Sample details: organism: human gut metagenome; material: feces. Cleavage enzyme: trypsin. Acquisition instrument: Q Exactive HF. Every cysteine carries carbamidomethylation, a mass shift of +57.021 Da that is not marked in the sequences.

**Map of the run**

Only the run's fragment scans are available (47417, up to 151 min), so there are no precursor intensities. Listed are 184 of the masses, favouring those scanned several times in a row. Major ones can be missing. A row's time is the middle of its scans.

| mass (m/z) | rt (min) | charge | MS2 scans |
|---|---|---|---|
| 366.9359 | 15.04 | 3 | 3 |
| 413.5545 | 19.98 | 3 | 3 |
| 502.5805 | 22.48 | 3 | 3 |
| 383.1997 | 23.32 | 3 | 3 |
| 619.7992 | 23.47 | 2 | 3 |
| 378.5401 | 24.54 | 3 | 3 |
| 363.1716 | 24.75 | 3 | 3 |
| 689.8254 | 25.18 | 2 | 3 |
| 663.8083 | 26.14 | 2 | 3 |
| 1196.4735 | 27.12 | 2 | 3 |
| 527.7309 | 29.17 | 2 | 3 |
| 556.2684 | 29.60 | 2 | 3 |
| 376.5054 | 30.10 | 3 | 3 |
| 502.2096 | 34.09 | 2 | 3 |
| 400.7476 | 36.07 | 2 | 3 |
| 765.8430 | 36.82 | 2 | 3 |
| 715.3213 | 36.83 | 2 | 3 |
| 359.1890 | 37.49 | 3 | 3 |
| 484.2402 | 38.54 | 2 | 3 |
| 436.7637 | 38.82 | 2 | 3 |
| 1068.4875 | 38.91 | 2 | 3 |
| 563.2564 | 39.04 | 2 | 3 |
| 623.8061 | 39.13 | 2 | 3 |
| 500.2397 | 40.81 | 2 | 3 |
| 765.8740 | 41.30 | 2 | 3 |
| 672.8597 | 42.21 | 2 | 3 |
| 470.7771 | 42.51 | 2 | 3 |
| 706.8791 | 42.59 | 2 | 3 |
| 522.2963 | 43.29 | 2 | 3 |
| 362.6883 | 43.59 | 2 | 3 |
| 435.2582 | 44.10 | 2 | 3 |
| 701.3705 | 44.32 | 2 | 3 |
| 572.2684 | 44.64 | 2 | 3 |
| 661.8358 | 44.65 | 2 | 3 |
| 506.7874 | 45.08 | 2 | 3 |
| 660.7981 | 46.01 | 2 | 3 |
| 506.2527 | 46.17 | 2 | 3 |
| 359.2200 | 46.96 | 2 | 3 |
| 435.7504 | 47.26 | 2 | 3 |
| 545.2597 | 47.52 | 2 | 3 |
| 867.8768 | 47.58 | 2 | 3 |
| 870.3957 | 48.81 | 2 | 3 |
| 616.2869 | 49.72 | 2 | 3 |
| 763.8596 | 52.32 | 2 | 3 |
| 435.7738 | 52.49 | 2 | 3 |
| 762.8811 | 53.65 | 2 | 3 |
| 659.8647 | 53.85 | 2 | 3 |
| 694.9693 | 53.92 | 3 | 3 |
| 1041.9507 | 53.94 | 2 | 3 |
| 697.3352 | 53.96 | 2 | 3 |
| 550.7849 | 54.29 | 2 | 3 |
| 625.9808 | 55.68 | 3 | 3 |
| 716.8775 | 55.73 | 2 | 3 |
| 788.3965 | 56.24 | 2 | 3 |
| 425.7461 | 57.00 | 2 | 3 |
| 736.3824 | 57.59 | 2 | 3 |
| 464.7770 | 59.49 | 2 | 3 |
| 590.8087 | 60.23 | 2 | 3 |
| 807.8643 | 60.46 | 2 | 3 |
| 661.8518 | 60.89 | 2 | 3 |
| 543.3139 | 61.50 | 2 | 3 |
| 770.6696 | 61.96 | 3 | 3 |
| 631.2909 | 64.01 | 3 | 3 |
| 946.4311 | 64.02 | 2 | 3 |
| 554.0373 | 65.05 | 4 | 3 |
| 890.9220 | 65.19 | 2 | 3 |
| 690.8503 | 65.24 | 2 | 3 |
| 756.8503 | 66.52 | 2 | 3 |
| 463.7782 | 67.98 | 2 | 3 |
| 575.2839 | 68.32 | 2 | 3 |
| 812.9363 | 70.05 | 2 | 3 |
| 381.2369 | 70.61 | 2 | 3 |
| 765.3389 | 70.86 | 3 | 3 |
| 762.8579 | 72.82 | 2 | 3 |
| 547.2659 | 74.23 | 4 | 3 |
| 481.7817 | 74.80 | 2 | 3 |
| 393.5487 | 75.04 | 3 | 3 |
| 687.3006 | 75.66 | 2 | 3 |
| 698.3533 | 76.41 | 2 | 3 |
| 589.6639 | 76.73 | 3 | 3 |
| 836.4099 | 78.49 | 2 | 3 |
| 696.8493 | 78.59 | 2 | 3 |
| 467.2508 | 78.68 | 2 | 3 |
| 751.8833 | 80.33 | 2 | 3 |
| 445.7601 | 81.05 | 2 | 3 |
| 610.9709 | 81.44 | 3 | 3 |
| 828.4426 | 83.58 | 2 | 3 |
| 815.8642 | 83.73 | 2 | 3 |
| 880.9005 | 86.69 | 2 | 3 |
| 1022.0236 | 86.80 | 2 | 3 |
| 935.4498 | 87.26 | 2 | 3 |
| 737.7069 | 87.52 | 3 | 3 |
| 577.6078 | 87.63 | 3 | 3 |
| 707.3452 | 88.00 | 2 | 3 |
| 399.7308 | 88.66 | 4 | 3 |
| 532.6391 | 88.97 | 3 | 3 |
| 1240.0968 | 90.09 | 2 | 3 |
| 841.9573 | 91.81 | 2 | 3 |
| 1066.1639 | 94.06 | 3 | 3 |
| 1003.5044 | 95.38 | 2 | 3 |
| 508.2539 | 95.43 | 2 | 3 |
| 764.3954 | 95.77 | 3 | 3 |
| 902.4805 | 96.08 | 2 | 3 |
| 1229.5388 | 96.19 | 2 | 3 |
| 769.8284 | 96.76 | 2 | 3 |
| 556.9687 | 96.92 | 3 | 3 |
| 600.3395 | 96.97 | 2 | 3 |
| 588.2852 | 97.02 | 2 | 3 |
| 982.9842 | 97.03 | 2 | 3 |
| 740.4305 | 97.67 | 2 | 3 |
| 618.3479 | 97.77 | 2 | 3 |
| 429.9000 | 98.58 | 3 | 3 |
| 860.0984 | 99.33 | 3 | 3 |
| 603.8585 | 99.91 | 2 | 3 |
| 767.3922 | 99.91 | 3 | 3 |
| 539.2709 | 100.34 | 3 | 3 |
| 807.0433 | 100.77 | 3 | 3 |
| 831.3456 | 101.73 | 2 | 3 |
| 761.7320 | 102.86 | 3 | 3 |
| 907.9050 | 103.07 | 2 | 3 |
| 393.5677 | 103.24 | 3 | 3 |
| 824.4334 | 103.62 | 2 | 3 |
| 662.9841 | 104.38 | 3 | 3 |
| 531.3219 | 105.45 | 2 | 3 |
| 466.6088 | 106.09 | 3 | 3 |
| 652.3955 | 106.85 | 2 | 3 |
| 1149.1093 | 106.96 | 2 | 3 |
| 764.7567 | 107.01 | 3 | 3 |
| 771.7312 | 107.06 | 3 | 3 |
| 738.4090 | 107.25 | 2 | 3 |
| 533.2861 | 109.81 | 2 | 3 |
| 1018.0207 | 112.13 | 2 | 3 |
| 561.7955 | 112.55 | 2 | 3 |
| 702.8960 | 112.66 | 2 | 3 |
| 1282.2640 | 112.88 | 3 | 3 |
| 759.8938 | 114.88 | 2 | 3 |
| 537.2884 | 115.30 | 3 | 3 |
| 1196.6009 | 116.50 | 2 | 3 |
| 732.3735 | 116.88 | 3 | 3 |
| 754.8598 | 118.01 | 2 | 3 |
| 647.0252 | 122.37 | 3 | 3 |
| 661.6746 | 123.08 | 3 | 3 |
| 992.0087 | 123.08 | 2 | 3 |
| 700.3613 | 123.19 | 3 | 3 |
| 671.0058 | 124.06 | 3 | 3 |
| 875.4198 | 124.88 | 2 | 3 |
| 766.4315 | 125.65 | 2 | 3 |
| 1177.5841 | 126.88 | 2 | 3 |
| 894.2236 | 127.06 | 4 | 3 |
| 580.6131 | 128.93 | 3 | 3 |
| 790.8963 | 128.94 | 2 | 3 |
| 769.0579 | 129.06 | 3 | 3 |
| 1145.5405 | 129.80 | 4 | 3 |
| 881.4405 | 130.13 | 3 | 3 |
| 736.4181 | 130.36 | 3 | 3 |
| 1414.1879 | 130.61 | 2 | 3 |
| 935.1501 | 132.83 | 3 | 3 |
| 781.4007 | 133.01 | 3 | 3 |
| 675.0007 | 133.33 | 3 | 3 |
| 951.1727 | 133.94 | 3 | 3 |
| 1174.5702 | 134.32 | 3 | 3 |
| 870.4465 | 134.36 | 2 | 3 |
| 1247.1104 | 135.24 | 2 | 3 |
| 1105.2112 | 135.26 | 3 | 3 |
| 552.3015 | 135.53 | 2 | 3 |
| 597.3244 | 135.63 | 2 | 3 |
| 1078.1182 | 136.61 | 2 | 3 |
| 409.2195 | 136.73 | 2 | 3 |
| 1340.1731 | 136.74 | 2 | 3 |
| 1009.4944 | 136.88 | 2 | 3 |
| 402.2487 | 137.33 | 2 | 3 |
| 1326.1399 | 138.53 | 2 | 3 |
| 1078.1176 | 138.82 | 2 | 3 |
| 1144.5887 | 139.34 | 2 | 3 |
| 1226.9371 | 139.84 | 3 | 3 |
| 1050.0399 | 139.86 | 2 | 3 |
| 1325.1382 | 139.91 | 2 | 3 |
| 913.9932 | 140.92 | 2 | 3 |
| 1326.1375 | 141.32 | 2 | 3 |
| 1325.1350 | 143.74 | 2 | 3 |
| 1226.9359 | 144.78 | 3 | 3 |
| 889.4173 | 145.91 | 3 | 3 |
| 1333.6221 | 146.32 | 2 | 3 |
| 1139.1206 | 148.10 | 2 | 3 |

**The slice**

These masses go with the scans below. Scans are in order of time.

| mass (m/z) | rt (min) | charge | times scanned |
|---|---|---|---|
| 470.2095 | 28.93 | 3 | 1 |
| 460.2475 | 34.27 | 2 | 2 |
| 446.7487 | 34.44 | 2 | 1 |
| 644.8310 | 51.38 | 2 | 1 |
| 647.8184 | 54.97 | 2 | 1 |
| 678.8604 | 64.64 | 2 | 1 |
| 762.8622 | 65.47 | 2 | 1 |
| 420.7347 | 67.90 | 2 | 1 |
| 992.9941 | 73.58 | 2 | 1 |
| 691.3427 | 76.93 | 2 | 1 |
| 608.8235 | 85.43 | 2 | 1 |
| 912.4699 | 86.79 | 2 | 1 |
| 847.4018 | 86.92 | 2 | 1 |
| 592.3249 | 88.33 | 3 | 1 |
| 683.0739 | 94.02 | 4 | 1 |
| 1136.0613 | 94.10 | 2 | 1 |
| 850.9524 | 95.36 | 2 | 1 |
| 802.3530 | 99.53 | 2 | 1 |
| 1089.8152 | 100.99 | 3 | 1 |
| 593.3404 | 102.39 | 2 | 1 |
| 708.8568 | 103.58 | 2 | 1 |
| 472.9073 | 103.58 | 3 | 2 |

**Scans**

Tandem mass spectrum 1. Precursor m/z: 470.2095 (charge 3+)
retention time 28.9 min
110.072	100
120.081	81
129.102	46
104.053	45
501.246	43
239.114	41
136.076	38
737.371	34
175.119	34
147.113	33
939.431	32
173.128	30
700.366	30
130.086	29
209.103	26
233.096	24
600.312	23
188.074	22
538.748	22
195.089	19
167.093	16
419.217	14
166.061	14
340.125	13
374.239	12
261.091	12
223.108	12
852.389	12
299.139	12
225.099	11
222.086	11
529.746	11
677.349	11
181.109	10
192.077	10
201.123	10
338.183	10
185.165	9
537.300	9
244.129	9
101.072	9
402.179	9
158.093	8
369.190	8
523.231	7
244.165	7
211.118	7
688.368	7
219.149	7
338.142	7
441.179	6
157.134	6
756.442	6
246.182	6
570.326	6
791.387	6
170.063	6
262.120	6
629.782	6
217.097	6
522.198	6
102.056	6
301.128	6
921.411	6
Hits:
#1 MEAHSDHVYYR selected as M+1 [99%]
What each peak is: 110.072 imm. H; 104.053 imm. M; 501.246 y3; 136.076 imm. Y; 737.371 y5; 175.119 y1; 939.431 y7; 209.103 internal-AH; 233.096 a2; 600.312 y4; 538.748 y8++; 340.125 internal-HSD; 261.091 b2; 225.099 internal-HS; 529.746 y8-H2O++; 181.109 internal-AH-CO; 338.183 y2; 158.093 y1-NH3; 369.190 y5++; 629.782 y10-H2O++; 102.056 imm. E; 921.411 y7-H2O

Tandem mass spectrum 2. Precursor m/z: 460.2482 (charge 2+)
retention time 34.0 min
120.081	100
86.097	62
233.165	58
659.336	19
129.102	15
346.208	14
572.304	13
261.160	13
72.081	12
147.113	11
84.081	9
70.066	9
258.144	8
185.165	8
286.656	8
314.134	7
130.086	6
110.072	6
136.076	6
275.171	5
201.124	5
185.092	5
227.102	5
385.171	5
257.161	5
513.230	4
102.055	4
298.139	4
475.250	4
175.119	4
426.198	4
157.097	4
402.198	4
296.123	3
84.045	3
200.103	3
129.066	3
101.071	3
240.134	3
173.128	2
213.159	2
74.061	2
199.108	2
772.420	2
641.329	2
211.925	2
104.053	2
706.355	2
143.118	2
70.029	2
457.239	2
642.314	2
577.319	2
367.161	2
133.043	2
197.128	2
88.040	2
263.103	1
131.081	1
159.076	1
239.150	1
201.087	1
Hits:
#1 FLSPEAQK [99%]
What each peak is: 120.081 imm. F; 86.097 imm. L/I; 233.165 a2; 659.336 y6; 129.102 y1-H2O; 346.208 y3; 572.304 y5; 261.160 b2; 147.113 y1; 84.081 imm. K-NH3; 70.066 imm. P; 258.144 y2-NH3; 286.656 y5++; 314.134 internal-SPE; 130.086 y1-NH3; 275.171 y2; 201.124 internal-LS; 185.092 internal-SP; 227.102 internal-PE; 385.171 internal-SPEA; 257.161 y2-H2O; 102.055 imm. E; 298.139 internal-PEA; 475.250 y4; 426.198 internal-PEAQ; 157.097 internal-SP-CO; 296.123 internal-SPE-H2O; 84.045 imm. E-H2O; 200.103 internal-AQ; 101.071 imm. Q; 173.128 internal-LS-CO; 199.108 internal-PE-CO; 772.420 y7; 641.329 y6-H2O; 457.239 y4-H2O; 642.314 y6-NH3; 201.087 internal-EA

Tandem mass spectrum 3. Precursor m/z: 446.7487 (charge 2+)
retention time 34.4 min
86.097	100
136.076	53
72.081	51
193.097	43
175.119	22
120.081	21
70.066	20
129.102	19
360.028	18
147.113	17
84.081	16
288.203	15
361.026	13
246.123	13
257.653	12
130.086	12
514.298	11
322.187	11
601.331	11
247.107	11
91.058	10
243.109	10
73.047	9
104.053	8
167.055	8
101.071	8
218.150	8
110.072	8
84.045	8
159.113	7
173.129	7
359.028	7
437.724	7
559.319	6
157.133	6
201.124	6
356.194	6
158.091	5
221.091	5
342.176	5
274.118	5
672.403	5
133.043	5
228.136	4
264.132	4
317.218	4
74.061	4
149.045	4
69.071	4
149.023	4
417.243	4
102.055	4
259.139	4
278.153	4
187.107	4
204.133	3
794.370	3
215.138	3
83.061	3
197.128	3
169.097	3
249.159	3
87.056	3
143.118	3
Hits:
#1 KYSPEIR [80%]
What each peak is: 86.097 imm. L/I; 136.076 imm. Y; 175.119 y1; 70.066 imm. P; 84.081 imm. K-NH3; 288.203 y2; 257.653 y4++; 514.298 y4; 601.331 y5; 84.045 imm. E-H2O; 158.091 y1-NH3; 417.243 y3; 102.055 imm. E

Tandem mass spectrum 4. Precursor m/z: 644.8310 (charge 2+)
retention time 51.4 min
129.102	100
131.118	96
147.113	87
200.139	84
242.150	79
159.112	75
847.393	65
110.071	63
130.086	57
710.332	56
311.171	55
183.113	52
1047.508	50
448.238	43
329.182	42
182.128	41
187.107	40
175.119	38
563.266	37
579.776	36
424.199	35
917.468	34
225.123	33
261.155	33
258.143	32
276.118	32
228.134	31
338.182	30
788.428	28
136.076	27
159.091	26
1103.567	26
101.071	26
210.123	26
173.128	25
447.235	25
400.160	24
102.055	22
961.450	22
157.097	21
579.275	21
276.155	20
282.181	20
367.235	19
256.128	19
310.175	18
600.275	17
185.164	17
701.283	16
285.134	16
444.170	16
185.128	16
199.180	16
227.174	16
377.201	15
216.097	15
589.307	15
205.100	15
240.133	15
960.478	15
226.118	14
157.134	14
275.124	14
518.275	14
Hits:
#1 IQSIHFDATEK [99%]
What each peak is: 129.102 y1-H2O; 147.113 y1; 242.150 b2; 847.393 y7; 110.071 imm. H; 130.086 y1-NH3; 710.332 y6; 311.171 b3-H2O; 1047.508 y9; 448.238 y4; 329.182 b3; 563.266 y5; 579.776 y10-NH3++; 424.199 y7++; 225.123 b2-NH3; 258.143 y2-H2O; 338.182 internal-SIH; 101.071 imm. Q; 400.160 internal-HFD; 102.055 imm. E; 276.155 y2; 377.201 y3; 960.478 y8

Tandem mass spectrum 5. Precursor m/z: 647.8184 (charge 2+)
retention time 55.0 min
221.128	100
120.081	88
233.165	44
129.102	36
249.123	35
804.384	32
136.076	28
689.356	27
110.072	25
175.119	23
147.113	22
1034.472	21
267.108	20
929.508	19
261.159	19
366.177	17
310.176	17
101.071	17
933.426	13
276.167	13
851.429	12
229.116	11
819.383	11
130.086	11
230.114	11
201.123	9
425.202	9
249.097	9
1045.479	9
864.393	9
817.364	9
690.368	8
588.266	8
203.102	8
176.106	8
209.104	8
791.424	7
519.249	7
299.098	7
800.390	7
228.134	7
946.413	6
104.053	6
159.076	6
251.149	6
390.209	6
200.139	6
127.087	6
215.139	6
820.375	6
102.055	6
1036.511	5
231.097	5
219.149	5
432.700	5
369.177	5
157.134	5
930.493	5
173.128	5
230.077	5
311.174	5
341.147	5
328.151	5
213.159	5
Hits:
#1 FLTEN[Deamidated]GIENTR [99%]
What each peak is: 120.081 imm. F; 233.165 a2; 804.384 y7; 689.356 y6; 175.119 y1; 1034.472 y9; 261.159 b2; 933.426 y8; 276.167 y2; 588.266 b5-H2O; 519.249 y4; 390.209 y3; 102.055 imm. E

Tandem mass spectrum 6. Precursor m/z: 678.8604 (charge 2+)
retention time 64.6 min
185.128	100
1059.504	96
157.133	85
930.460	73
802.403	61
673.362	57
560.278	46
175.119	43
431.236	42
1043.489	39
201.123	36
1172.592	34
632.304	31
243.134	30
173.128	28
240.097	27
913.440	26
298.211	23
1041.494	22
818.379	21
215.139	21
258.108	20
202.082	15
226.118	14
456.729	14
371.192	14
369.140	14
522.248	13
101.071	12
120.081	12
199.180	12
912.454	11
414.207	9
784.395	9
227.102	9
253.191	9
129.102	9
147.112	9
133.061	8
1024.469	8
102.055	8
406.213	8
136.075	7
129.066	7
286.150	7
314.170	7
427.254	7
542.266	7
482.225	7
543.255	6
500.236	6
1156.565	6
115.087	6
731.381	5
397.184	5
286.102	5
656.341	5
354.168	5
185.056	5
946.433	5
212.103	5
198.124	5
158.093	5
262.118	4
Hits:
#1 ALIEQELEQQR [99%]
What each peak is: 185.128 b2; 1059.504 y8; 157.133 a2; 930.460 y7; 802.403 y6; 673.362 y5; 560.278 y4; 175.119 y1; 431.236 y3; 1172.592 y9; 243.134 internal-IE; 240.097 internal-EQ-H2O; 913.440 y7-NH3; 298.211 b3; 1041.494 y8-H2O; 215.139 internal-IE-CO; 258.108 internal-EQ; 456.729 y7-H2O++; 371.192 internal-IEQ; 101.071 imm. Q; 912.454 y7-H2O; 414.207 y3-NH3; 784.395 y6-H2O; 102.055 imm. E; 286.150 y2-NH3; 427.254 b4; 542.266 y4-H2O; 543.255 y4-NH3; 500.236 internal-IEQE; 656.341 y5-NH3; 158.093 y1-NH3

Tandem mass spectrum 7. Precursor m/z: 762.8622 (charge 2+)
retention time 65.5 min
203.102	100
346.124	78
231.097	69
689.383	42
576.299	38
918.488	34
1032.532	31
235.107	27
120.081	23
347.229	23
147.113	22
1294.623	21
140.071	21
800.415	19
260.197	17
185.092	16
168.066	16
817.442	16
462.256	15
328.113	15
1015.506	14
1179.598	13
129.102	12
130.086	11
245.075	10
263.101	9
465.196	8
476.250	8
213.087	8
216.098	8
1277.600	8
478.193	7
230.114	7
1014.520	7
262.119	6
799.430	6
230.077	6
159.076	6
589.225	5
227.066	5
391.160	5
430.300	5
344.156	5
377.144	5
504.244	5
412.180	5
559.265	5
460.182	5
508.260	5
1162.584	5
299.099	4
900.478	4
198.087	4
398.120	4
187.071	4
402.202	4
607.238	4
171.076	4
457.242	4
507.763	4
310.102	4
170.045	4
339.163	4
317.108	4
Hits:
#1 TEDFNTQLNDSLK [99%]
What each peak is: 203.102 a2; 346.124 b3; 231.097 b2; 689.383 y6; 576.299 y5; 918.488 y8; 1032.532 y9; 235.107 internal-DF-CO; 120.081 imm. F; 347.229 y3; 147.113 y1; 1294.623 y11; 800.415 y7-NH3; 260.197 y2; 817.442 y7; 462.256 y4; 328.113 b3-H2O; 1015.506 y9-NH3; 1179.598 y10; 129.102 y1-H2O; 130.086 y1-NH3; 245.075 internal-ED; 263.101 internal-DF; 213.087 b2-H2O; 216.098 internal-NT; 1277.600 y11-NH3; 478.193 internal-DFNT; 230.114 internal-TQ; 1014.520 y9-H2O; 262.119 internal-FN; 799.430 y7-H2O; 230.077 internal-ND; 589.225 b5-H2O; 227.066 internal-ED-H2O; 344.156 internal-NTQ; 377.144 internal-DFN; 508.260 y9-NH3++; 299.099 internal-NDS-H2O; 900.478 y8-H2O; 198.087 internal-NT-H2O; 607.238 b5; 457.242 internal-NTQL; 507.763 y9-H2O++; 317.108 internal-NDS

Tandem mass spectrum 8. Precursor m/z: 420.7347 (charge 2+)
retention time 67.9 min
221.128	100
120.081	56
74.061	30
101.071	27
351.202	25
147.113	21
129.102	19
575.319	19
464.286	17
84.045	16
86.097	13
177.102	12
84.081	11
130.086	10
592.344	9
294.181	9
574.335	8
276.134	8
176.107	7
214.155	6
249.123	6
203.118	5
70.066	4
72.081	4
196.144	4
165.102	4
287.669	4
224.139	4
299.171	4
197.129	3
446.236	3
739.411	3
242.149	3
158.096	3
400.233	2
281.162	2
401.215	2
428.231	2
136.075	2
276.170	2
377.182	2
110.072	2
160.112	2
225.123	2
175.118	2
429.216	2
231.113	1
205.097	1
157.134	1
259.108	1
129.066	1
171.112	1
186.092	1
Hits:
#1 TFQAFVK [60%]
What each peak is: 221.128 a2; 120.081 imm. F; 74.061 a1; 101.071 imm. Q; 147.113 y1; 129.102 y1-H2O; 575.319 y5-NH3; 464.286 y4; 84.045 imm. Q-NH3; 84.081 imm. K-NH3; 130.086 y1-NH3; 592.344 y5; 276.134 internal-FQ; 249.123 b2; 72.081 imm. V; 446.236 internal-QAFV; 739.411 y6; 377.182 b3; 231.113 b2-H2O

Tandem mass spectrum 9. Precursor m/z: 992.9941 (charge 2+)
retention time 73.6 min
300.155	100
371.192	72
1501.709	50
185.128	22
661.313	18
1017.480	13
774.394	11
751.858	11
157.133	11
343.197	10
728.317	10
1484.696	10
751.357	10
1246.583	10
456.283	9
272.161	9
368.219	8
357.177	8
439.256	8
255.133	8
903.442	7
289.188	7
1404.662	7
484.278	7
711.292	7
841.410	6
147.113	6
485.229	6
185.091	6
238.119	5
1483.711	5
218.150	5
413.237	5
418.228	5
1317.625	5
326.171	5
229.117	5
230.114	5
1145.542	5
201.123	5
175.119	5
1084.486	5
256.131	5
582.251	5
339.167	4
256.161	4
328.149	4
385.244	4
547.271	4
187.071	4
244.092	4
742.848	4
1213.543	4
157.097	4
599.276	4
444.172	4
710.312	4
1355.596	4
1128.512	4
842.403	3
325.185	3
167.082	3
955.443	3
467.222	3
Hits:
#1 ADIALPSATQNEINEEAAK [99%]
What each peak is: 300.155 b3; 371.192 b4; 1501.709 y14; 185.128 internal-IA; 661.313 y6; 1017.480 y9; 774.394 y7; 751.858 y14++ M+1; 157.133 internal-IA-CO; 343.197 a4; 1484.696 y14-NH3; 751.357 y14++; 1246.583 y11; 456.283 a5; 272.161 a3; 357.177 internal-NEI; 903.442 y8; 289.188 y3; 1404.662 y13; 484.278 b5; 147.113 y1; 185.091 internal-PS; 1483.711 y14-H2O; 218.150 y2; 413.237 internal-DIAL; 418.228 y4; 1317.625 y12; 229.117 internal-DI; 230.114 internal-TQ; 1145.542 y10; 201.123 y2-NH3; 339.167 internal-NEI-H2O; 547.271 y5; 187.071 b2; 244.092 internal-NE; 742.848 y14-NH3++; 157.097 internal-PS-CO; 599.276 internal-PSATQN; 444.172 internal-NEEA; 1128.512 y10-NH3; 167.082 internal-PS-H2O

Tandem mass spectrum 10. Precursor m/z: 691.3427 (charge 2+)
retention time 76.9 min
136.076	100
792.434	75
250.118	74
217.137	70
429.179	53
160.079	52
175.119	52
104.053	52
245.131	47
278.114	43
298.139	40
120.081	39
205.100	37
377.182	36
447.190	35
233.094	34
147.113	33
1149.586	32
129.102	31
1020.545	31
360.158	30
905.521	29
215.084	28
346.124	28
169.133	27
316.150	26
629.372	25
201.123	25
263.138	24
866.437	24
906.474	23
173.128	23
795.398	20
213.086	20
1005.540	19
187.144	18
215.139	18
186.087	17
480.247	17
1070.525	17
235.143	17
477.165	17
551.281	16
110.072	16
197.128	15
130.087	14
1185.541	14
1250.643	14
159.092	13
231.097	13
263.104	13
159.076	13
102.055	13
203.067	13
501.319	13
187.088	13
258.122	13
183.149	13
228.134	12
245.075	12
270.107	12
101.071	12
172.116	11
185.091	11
Hits:
#1 MTEDIYQNLVR [99%]
What each peak is: 136.076 imm. Y; 792.434 y6; 175.119 y1; 104.053 imm. M; 205.100 a2; 233.094 b2; 1149.586 y9; 1020.545 y8; 905.521 y7; 215.084 b2-H2O; 346.124 internal-TED; 629.372 y5; 477.165 b4; 1250.643 y10; 102.055 imm. E; 501.319 y4; 101.071 imm. Q

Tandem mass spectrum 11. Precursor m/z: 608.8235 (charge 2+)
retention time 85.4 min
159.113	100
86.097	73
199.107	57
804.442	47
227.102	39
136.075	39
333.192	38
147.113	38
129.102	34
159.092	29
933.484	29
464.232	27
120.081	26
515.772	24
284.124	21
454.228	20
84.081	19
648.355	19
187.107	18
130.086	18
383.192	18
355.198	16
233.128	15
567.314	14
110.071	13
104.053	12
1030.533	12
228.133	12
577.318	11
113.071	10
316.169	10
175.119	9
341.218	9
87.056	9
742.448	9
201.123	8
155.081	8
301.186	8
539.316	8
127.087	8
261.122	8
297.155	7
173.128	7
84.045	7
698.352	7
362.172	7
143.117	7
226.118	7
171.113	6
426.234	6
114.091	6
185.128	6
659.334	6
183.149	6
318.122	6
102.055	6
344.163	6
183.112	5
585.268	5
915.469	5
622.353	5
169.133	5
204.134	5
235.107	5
Hits:
#1 SVPEGVAIMWK [99%]
What each peak is: 159.113 a2; 86.097 imm. L/I; 199.107 internal-PE-CO; 804.442 y7; 227.102 internal-PE; 333.192 y2; 147.113 y1; 129.102 y1-H2O; 159.092 imm. W; 933.484 y8; 464.232 y3; 515.772 y9++; 284.124 internal-PEG; 454.228 internal-PEGVA; 84.081 imm. K-NH3; 648.355 y5; 187.107 b2; 130.086 y1-NH3; 383.192 internal-VPEG; 567.314 internal-PEGVAI; 104.053 imm. M; 1030.533 y9; 228.133 internal-GVA; 577.318 y4; 316.169 y2-NH3; 341.218 internal-GVAI; 84.045 imm. E-H2O; 143.117 internal-VA-CO; 171.113 internal-VA; 185.128 internal-AI; 102.055 imm. E; 915.469 y8-H2O

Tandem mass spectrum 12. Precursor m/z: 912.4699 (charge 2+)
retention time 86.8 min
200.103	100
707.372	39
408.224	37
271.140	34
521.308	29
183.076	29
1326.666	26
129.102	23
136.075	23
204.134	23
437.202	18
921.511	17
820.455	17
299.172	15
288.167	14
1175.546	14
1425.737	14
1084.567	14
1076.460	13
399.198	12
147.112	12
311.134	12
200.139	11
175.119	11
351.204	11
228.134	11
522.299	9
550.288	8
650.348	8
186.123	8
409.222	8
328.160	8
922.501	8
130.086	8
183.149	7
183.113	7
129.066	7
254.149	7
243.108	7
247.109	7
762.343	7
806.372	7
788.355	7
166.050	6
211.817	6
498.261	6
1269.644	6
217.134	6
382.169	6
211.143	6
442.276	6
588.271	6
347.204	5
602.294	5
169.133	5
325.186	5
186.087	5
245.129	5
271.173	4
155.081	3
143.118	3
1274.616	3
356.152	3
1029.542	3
Hits:
#1 AQAQVGGQYTLGEIGFGK [99%]
What each peak is: 200.103 b2; 707.372 y7; 408.224 y4; 271.140 b3; 521.308 y5; 183.076 b2-NH3; 1326.666 y13; 129.102 y1-H2O; 136.075 imm. Y; 204.134 y2; 921.511 y9; 820.455 y8; 299.172 internal-AQV; 1425.737 y14; 1084.567 y10; 399.198 b4; 147.112 y1; 200.139 internal-QV-CO; 351.204 y3; 228.134 internal-QV; 650.348 y6; 186.123 y2-H2O; 328.160 internal-QAQ; 130.086 y1-NH3; 243.108 internal-GGQ; 498.261 b5; 1269.644 y12; 382.169 b4-NH3; 186.087 internal-GQ

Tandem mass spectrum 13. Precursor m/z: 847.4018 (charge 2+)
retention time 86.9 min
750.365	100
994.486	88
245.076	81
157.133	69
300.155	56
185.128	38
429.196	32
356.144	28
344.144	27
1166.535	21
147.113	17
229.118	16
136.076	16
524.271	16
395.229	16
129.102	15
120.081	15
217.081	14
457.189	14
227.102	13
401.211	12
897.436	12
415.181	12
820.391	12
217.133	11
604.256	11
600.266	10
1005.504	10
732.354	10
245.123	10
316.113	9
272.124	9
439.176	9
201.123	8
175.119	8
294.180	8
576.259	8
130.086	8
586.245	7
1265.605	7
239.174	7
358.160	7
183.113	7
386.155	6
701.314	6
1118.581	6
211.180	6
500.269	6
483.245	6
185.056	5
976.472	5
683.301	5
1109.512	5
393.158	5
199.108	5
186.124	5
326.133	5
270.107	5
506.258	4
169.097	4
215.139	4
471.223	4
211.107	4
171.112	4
Hits:
#1 AIDEVGDPFPEETFK [99%]
What each peak is: 750.365 y6; 994.486 y8; 245.076 internal-DE; 157.133 a2; 300.155 b3; 185.128 b2; 429.196 b4; 356.144 internal-PEE; 344.144 internal-DEV; 1166.535 y10; 147.113 y1; 229.118 internal-ID; 524.271 y4; 395.229 y3; 129.102 y1-H2O; 120.081 imm. F; 217.081 internal-DE-CO; 457.189 internal-PEET; 227.102 internal-PE; 897.436 y7; 604.256 internal-PEETF; 600.266 internal-PFPEE; 732.354 y6-H2O; 272.124 internal-VGD; 201.123 internal-ID-CO; 294.180 y2; 130.086 y1-NH3; 1265.605 y11; 358.160 internal-IDE; 701.314 internal-PFPEET; 976.472 y8-H2O; 1109.512 y9; 199.108 internal-PE-CO; 326.133 internal-DEV-H2O; 270.107 internal-GDP; 506.258 y4-H2O; 471.223 internal-PFPE

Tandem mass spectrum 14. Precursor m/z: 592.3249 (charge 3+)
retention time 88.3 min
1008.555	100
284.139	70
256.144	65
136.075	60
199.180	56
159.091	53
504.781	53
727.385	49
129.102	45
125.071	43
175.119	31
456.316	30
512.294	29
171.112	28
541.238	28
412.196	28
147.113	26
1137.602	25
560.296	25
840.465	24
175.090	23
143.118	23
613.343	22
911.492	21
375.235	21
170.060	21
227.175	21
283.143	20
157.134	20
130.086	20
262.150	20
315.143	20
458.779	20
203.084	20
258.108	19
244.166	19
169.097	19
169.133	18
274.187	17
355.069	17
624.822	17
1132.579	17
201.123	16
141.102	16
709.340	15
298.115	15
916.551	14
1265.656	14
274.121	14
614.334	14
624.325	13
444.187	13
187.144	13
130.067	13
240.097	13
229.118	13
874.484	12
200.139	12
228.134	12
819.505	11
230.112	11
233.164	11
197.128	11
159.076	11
Hits:
#1 ILPWQEPALNTHLSR [99%]
What each peak is: 1008.555 y9; 199.180 a2; 159.091 imm. W; 504.781 y9++; 727.385 y6; 175.119 y1; 512.294 y4; 541.238 internal-PWQE; 412.196 internal-PWQ; 1137.602 y10; 560.296 y10-H2O++; 840.465 y7; 613.343 y5; 911.492 y8; 375.235 y3; 227.175 b2; 262.150 y2; 624.822 y11-NH3++; 1265.656 y11; 624.325 y11-H2O++; 444.187 internal-WQE

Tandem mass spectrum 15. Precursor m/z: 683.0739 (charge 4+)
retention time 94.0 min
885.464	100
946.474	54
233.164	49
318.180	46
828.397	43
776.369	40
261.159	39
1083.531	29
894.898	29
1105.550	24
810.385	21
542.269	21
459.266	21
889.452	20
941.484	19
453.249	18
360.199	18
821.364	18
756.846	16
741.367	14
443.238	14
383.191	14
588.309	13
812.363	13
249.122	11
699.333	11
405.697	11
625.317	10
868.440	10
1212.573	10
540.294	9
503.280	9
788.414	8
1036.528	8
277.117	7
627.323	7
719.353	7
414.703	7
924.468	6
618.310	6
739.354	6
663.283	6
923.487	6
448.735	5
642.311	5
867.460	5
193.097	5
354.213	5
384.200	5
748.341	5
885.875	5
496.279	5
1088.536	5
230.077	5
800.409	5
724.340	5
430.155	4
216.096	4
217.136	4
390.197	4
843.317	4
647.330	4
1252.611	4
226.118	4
Hits:
#1 KGPAWSNSLFEDNAEHGLGMEVGQR [99%]
What each peak is: 946.474 y9; 233.164 internal-LF-CO; 828.397 b8; 776.369 y7; 261.159 internal-LF; 1083.531 y10; 894.898 y16++; 810.385 b8-H2O; 542.269 y10++; 459.266 y4; 889.452 y8; 941.484 b9; 360.199 y3; 821.364 y15++; 756.846 y14++; 741.367 b7; 588.309 y5; 812.363 y15-H2O++; 249.122 internal-FE-CO; 699.333 y13++; 405.697 b8-H2O++; 1212.573 y11; 540.294 b5; 277.117 internal-FE; 627.323 b6; 719.353 y6; 414.703 b8++; 642.311 y12++; 354.213 b4; 230.077 internal-DN; 724.340 b7-NH3; 430.155 internal-EDNA; 226.118 internal-GPA

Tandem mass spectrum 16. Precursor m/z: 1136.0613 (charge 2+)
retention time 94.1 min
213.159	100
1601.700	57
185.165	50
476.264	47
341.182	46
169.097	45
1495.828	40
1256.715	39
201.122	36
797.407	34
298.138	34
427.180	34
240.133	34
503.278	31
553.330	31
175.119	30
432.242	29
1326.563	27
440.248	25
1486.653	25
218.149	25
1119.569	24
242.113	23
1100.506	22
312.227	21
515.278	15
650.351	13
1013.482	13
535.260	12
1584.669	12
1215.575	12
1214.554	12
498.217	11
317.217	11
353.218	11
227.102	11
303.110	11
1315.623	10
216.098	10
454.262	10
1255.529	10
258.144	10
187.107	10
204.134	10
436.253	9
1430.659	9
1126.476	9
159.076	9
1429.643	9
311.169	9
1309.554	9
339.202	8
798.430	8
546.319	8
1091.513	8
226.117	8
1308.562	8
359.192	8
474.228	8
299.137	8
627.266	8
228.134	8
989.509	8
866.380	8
Hits:
#1 IVVTGTVN[Deamidated]GNTNSSEFFADVAK [90%]
What each peak is: 213.159 b2; 1601.700 y15; 185.165 a2; 201.122 y2-NH3; 797.407 y7; 240.133 internal-VTG-H2O; 503.278 y5; 553.330 b6-H2O; 432.242 y4; 1486.653 y14; 218.149 y2; 1100.506 y10; 312.227 b3; 650.351 y6; 1013.482 y9; 1584.669 y15-NH3; 1214.554 y11; 317.217 y3; 1315.623 y12; 216.098 internal-NT; 258.144 internal-VTG; 159.076 internal-TG; 1429.643 y13; 359.192 internal-VTGT

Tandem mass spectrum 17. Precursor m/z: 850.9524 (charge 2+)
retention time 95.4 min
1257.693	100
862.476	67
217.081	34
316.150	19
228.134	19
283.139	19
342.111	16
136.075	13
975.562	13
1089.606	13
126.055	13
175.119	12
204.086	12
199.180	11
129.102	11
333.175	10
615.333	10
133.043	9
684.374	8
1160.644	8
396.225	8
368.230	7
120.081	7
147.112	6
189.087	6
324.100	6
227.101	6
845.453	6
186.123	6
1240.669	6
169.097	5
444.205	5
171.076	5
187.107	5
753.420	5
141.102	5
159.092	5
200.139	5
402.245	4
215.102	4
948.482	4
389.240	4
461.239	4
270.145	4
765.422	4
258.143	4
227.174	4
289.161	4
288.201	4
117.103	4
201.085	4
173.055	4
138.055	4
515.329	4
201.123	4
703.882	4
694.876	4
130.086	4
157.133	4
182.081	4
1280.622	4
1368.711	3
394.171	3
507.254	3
Hits:
#1 TDVQPANLPSYLLNR [99%]
What each peak is: 1257.693 y11; 862.476 y7; 217.081 b2; 316.150 b3; 228.134 internal-VQ; 283.139 internal-PAN; 136.075 imm. Y; 975.562 y8; 1089.606 y9; 175.119 y1; 199.180 internal-LL-CO; 684.374 y12-H2O++; 1160.644 y10; 396.225 internal-VQPA; 189.087 a2; 845.453 y7-NH3; 1240.669 y11-NH3; 169.097 internal-PA; 444.205 b4; 187.107 internal-DV-CO; 141.102 internal-PA-CO; 200.139 internal-VQ-CO; 402.245 y3; 215.102 internal-DV; 461.239 internal-LPSY; 765.422 y6; 227.174 internal-LL; 289.161 y2; 515.329 y4

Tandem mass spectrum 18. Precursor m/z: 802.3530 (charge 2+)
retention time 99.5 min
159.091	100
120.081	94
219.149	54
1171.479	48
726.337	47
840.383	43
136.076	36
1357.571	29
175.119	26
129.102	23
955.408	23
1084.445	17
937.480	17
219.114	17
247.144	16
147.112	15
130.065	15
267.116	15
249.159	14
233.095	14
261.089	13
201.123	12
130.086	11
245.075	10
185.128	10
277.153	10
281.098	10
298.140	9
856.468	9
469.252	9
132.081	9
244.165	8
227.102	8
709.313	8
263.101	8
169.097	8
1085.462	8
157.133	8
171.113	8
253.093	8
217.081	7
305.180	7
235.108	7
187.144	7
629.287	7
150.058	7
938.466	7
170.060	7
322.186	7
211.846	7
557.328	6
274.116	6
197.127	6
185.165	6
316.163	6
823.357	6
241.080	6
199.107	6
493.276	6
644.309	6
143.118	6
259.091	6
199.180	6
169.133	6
Hits:
#1 FVWSEDNPCFFR [99%]
What each peak is: 159.091 imm. W; 120.081 imm. F; 219.149 a2; 1171.479 y9; 726.337 y5; 840.383 y6; 1357.571 y10; 175.119 y1; 955.408 y7; 1084.445 y8; 247.144 b2; 245.075 internal-ED; 469.252 y3; 709.313 y5-NH3; 217.081 internal-SE; 629.287 y4; 322.186 y2; 274.116 internal-WS; 823.357 y6-NH3

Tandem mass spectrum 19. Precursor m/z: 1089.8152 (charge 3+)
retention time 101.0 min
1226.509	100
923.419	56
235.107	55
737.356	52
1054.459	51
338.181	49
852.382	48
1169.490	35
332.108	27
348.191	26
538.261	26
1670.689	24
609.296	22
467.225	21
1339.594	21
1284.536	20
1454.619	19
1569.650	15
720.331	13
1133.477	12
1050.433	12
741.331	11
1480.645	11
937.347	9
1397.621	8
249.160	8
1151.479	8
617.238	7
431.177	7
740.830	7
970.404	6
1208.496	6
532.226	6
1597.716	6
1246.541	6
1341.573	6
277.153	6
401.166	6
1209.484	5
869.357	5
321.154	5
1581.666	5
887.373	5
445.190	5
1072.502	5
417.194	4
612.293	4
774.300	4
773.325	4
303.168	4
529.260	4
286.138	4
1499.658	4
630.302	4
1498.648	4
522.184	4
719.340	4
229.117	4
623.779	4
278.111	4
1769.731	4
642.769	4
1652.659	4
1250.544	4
Hits:
#1 AYIYNDEKGDDITVTDDLGDMADQAAEYR [99%]
What each peak is: 1226.509 y11; 923.419 y8; 235.107 b2; 737.356 y6; 1054.459 y9; 338.181 y2; 852.382 y7; 332.108 internal-TDD; 348.191 b3; 538.261 y4; 1670.689 y15; 609.296 y5; 467.225 y3; 1339.594 y12; 1284.536 b11; 1454.619 y13; 1569.650 y14; 720.331 y6-NH3; 741.331 b13-NH3++; 1480.645 b13-H2O; 1397.621 b12; 249.160 internal-YI-CO; 431.177 internal-VTDD; 740.830 b13-H2O++; 1208.496 y11-H2O; 277.153 internal-YI; 401.166 internal-GDDI; 1209.484 y11-NH3; 869.357 b7; 321.154 y2-NH3; 445.190 internal-DDIT; 417.194 internal-TVTD; 286.138 internal-DLG; 522.184 internal-YNDE; 719.340 y6-H2O; 229.117 internal-DI; 278.111 internal-YN; 642.769 b11++

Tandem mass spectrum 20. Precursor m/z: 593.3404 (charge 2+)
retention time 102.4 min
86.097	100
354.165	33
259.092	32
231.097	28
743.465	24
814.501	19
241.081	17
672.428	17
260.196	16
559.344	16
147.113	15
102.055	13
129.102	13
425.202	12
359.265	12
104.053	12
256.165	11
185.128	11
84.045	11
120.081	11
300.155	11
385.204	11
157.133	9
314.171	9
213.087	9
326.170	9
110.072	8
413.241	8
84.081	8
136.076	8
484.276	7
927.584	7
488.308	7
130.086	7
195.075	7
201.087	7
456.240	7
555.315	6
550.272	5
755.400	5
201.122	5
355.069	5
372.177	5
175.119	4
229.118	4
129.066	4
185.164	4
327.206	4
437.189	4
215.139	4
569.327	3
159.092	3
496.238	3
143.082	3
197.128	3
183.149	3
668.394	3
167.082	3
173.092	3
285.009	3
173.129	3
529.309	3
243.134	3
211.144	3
Hits:
#1 EELAALAEVLK [99%]
What each peak is: 86.097 imm. L/I; 354.165 b3-H2O; 259.092 b2; 231.097 a2; 743.465 y7; 814.501 y8; 241.081 b2-H2O; 672.428 y6; 260.196 y2; 559.344 y5; 147.113 y1; 102.055 a1; 129.102 y1-H2O; 425.202 b4-H2O; 359.265 y3; 256.165 internal-LAA; 185.128 internal-LA; 84.045 imm. E-H2O; 300.155 internal-AEV; 157.133 internal-LA-CO; 314.171 internal-ELA; 413.241 internal-LAEV; 84.081 imm. K-NH3; 927.584 y9; 488.308 y4; 130.086 y1-NH3; 201.087 internal-AE; 201.122 internal-EV-CO; 372.177 b3; 229.118 internal-EV; 215.139 internal-EL-CO; 496.238 b5-H2O; 143.082 internal-AA; 173.092 internal-AE-CO; 243.134 internal-EL

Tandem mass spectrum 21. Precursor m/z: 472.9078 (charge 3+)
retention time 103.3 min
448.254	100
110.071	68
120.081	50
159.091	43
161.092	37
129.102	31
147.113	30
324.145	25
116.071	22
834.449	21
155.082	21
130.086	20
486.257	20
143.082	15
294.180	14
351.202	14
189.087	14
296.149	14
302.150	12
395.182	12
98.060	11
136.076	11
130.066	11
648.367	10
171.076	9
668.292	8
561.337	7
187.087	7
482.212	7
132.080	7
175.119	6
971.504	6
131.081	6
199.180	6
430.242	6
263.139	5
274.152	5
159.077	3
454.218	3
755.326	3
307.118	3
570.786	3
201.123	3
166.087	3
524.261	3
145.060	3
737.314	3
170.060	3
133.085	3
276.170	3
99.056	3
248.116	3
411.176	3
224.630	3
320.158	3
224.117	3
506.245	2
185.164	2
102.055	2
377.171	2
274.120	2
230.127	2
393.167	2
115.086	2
Hits:
#1 TSAWHWSIPGFK [99%]
What each peak is: 448.254 y4; 110.071 imm. H; 120.081 imm. F; 159.091 imm. W; 161.092 a2; 129.102 y1-H2O; 147.113 y1; 324.145 internal-WH; 834.449 y7; 155.082 internal-PG; 130.086 y1-NH3; 486.257 y8++; 294.180 y2; 351.202 y3; 189.087 b2; 296.149 internal-WH-CO; 302.150 internal-PGF; 395.182 internal-AWH; 648.367 y6; 171.076 b2-H2O; 561.337 y5; 482.212 internal-SAWH; 971.504 y8; 131.081 internal-SA-CO; 430.242 y4-H2O; 159.077 internal-SA; 570.786 y9-NH3++; 201.123 internal-SI; 524.261 internal-HWSI; 276.170 y2-H2O; 411.176 internal-HWS; 224.630 y4++; 274.120 internal-WS; 393.167 internal-HWS-H2O

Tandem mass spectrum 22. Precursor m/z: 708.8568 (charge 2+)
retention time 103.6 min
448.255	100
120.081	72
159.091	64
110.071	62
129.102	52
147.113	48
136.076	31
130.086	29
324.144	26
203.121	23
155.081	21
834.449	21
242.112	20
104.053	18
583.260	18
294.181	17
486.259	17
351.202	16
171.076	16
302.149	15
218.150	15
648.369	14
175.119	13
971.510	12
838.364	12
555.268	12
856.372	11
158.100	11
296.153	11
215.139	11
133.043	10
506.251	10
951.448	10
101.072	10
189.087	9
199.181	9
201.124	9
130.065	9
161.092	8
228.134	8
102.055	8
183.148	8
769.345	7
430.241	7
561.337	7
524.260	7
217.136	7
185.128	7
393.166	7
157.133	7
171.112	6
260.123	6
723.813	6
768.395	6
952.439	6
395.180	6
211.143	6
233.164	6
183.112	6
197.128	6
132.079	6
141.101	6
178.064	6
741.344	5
Same neutral mass as scan 21, in a different charge state and at about the same time. Shared peaks include scan 21's y2, y3, y4, y5, y6, y7, y8 and y8++.
Hits:
#1 TSAWHWSIPGFK [99%]
What each peak is: 448.255 y4; 120.081 imm. F; 159.091 imm. W; 110.071 imm. H; 129.102 y1-H2O; 147.113 y1; 130.086 y1-NH3; 324.144 internal-WH; 155.081 internal-PG; 834.449 y7; 242.112 b3-H2O; 583.260 b5; 294.181 y2; 486.259 y8++; 351.202 y3; 171.076 b2-H2O; 302.149 internal-PGF; 648.369 y6; 971.510 y8; 838.364 b7-H2O; 555.268 a5; 856.372 b7; 951.448 b8-H2O; 189.087 b2; 201.124 internal-SI; 161.092 a2; 183.148 internal-IP-CO; 769.345 b6; 430.241 y4-H2O; 561.337 y5; 524.260 internal-HWSI; 260.123 b3; 395.180 internal-AWH; 211.143 internal-IP; 183.112 internal-SI-H2O; 741.344 a6

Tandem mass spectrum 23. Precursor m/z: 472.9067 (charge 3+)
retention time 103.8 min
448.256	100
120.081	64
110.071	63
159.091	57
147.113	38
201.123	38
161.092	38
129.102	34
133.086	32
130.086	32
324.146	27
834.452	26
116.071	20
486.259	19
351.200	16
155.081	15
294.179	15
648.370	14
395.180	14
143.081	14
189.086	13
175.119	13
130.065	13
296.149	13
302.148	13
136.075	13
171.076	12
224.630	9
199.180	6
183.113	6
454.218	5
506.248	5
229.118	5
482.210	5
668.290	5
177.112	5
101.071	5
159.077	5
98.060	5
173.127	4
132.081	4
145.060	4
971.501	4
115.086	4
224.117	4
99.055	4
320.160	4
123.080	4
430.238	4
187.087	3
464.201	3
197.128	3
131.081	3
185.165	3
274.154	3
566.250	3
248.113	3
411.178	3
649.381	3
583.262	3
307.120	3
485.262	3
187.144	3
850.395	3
Same neutral mass as scan 22, in a different charge state and at about the same time. The peaks in common include that scan's y1, y2, y3, y4, y6, y7, y8 and y8++.
Hits:
#1 TSAWHWSIPGFK [99%]
What each peak is: 448.256 y4; 120.081 imm. F; 110.071 imm. H; 159.091 imm. W; 147.113 y1; 201.123 internal-SI; 161.092 a2; 129.102 y1-H2O; 130.086 y1-NH3; 324.146 internal-WH; 834.452 y7; 486.259 y8++; 351.200 y3; 155.081 internal-PG; 294.179 y2; 648.370 y6; 395.180 internal-AWH; 189.086 b2; 296.149 internal-WH-CO; 302.148 internal-PGF; 171.076 b2-H2O; 224.630 y4++; 183.113 internal-SI-H2O; 482.210 internal-SAWH; 159.077 internal-SA; 173.127 internal-SI-CO; 971.501 y8; 131.081 internal-SA-CO; 411.178 internal-HWS; 583.262 b5

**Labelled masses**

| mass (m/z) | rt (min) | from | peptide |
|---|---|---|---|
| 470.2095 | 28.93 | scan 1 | MEAHSDHVYYR selected as M+1 |
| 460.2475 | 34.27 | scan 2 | FLSPEAQK |
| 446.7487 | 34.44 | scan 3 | KYSPEIR (uncertain) |
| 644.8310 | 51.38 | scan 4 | IQSIHFDATEK |
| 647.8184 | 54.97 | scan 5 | FLTEN[Deamidated]GIENTR |
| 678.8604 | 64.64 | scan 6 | ALIEQELEQQR |
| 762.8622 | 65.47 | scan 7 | TEDFNTQLNDSLK |
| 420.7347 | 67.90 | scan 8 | TFQAFVK (uncertain) |
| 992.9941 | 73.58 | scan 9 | ADIALPSATQNEINEEAAK |
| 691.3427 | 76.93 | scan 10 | MTEDIYQNLVR |
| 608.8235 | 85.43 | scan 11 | SVPEGVAIMWK |
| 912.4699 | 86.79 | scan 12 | AQAQVGGQYTLGEIGFGK |
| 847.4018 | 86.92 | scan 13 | AIDEVGDPFPEETFK |
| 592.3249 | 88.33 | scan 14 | ILPWQEPALNTHLSR |
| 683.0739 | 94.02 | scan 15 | KGPAWSNSLFEDNAEHGLGMEVGQR |
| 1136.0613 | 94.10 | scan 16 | IVVTGTVN[Deamidated]GNTNSSEFFADVAK |
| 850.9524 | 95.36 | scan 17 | TDVQPANLPSYLLNR |
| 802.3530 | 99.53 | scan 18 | FVWSEDNPCFFR |
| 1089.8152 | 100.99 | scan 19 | AYIYNDEKGDDITVTDDLGDMADQAAEYR |
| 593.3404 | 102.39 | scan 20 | EELAALAEVLK |
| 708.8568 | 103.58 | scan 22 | TSAWHWSIPGFK |
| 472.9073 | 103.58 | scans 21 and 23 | TSAWHWSIPGFK |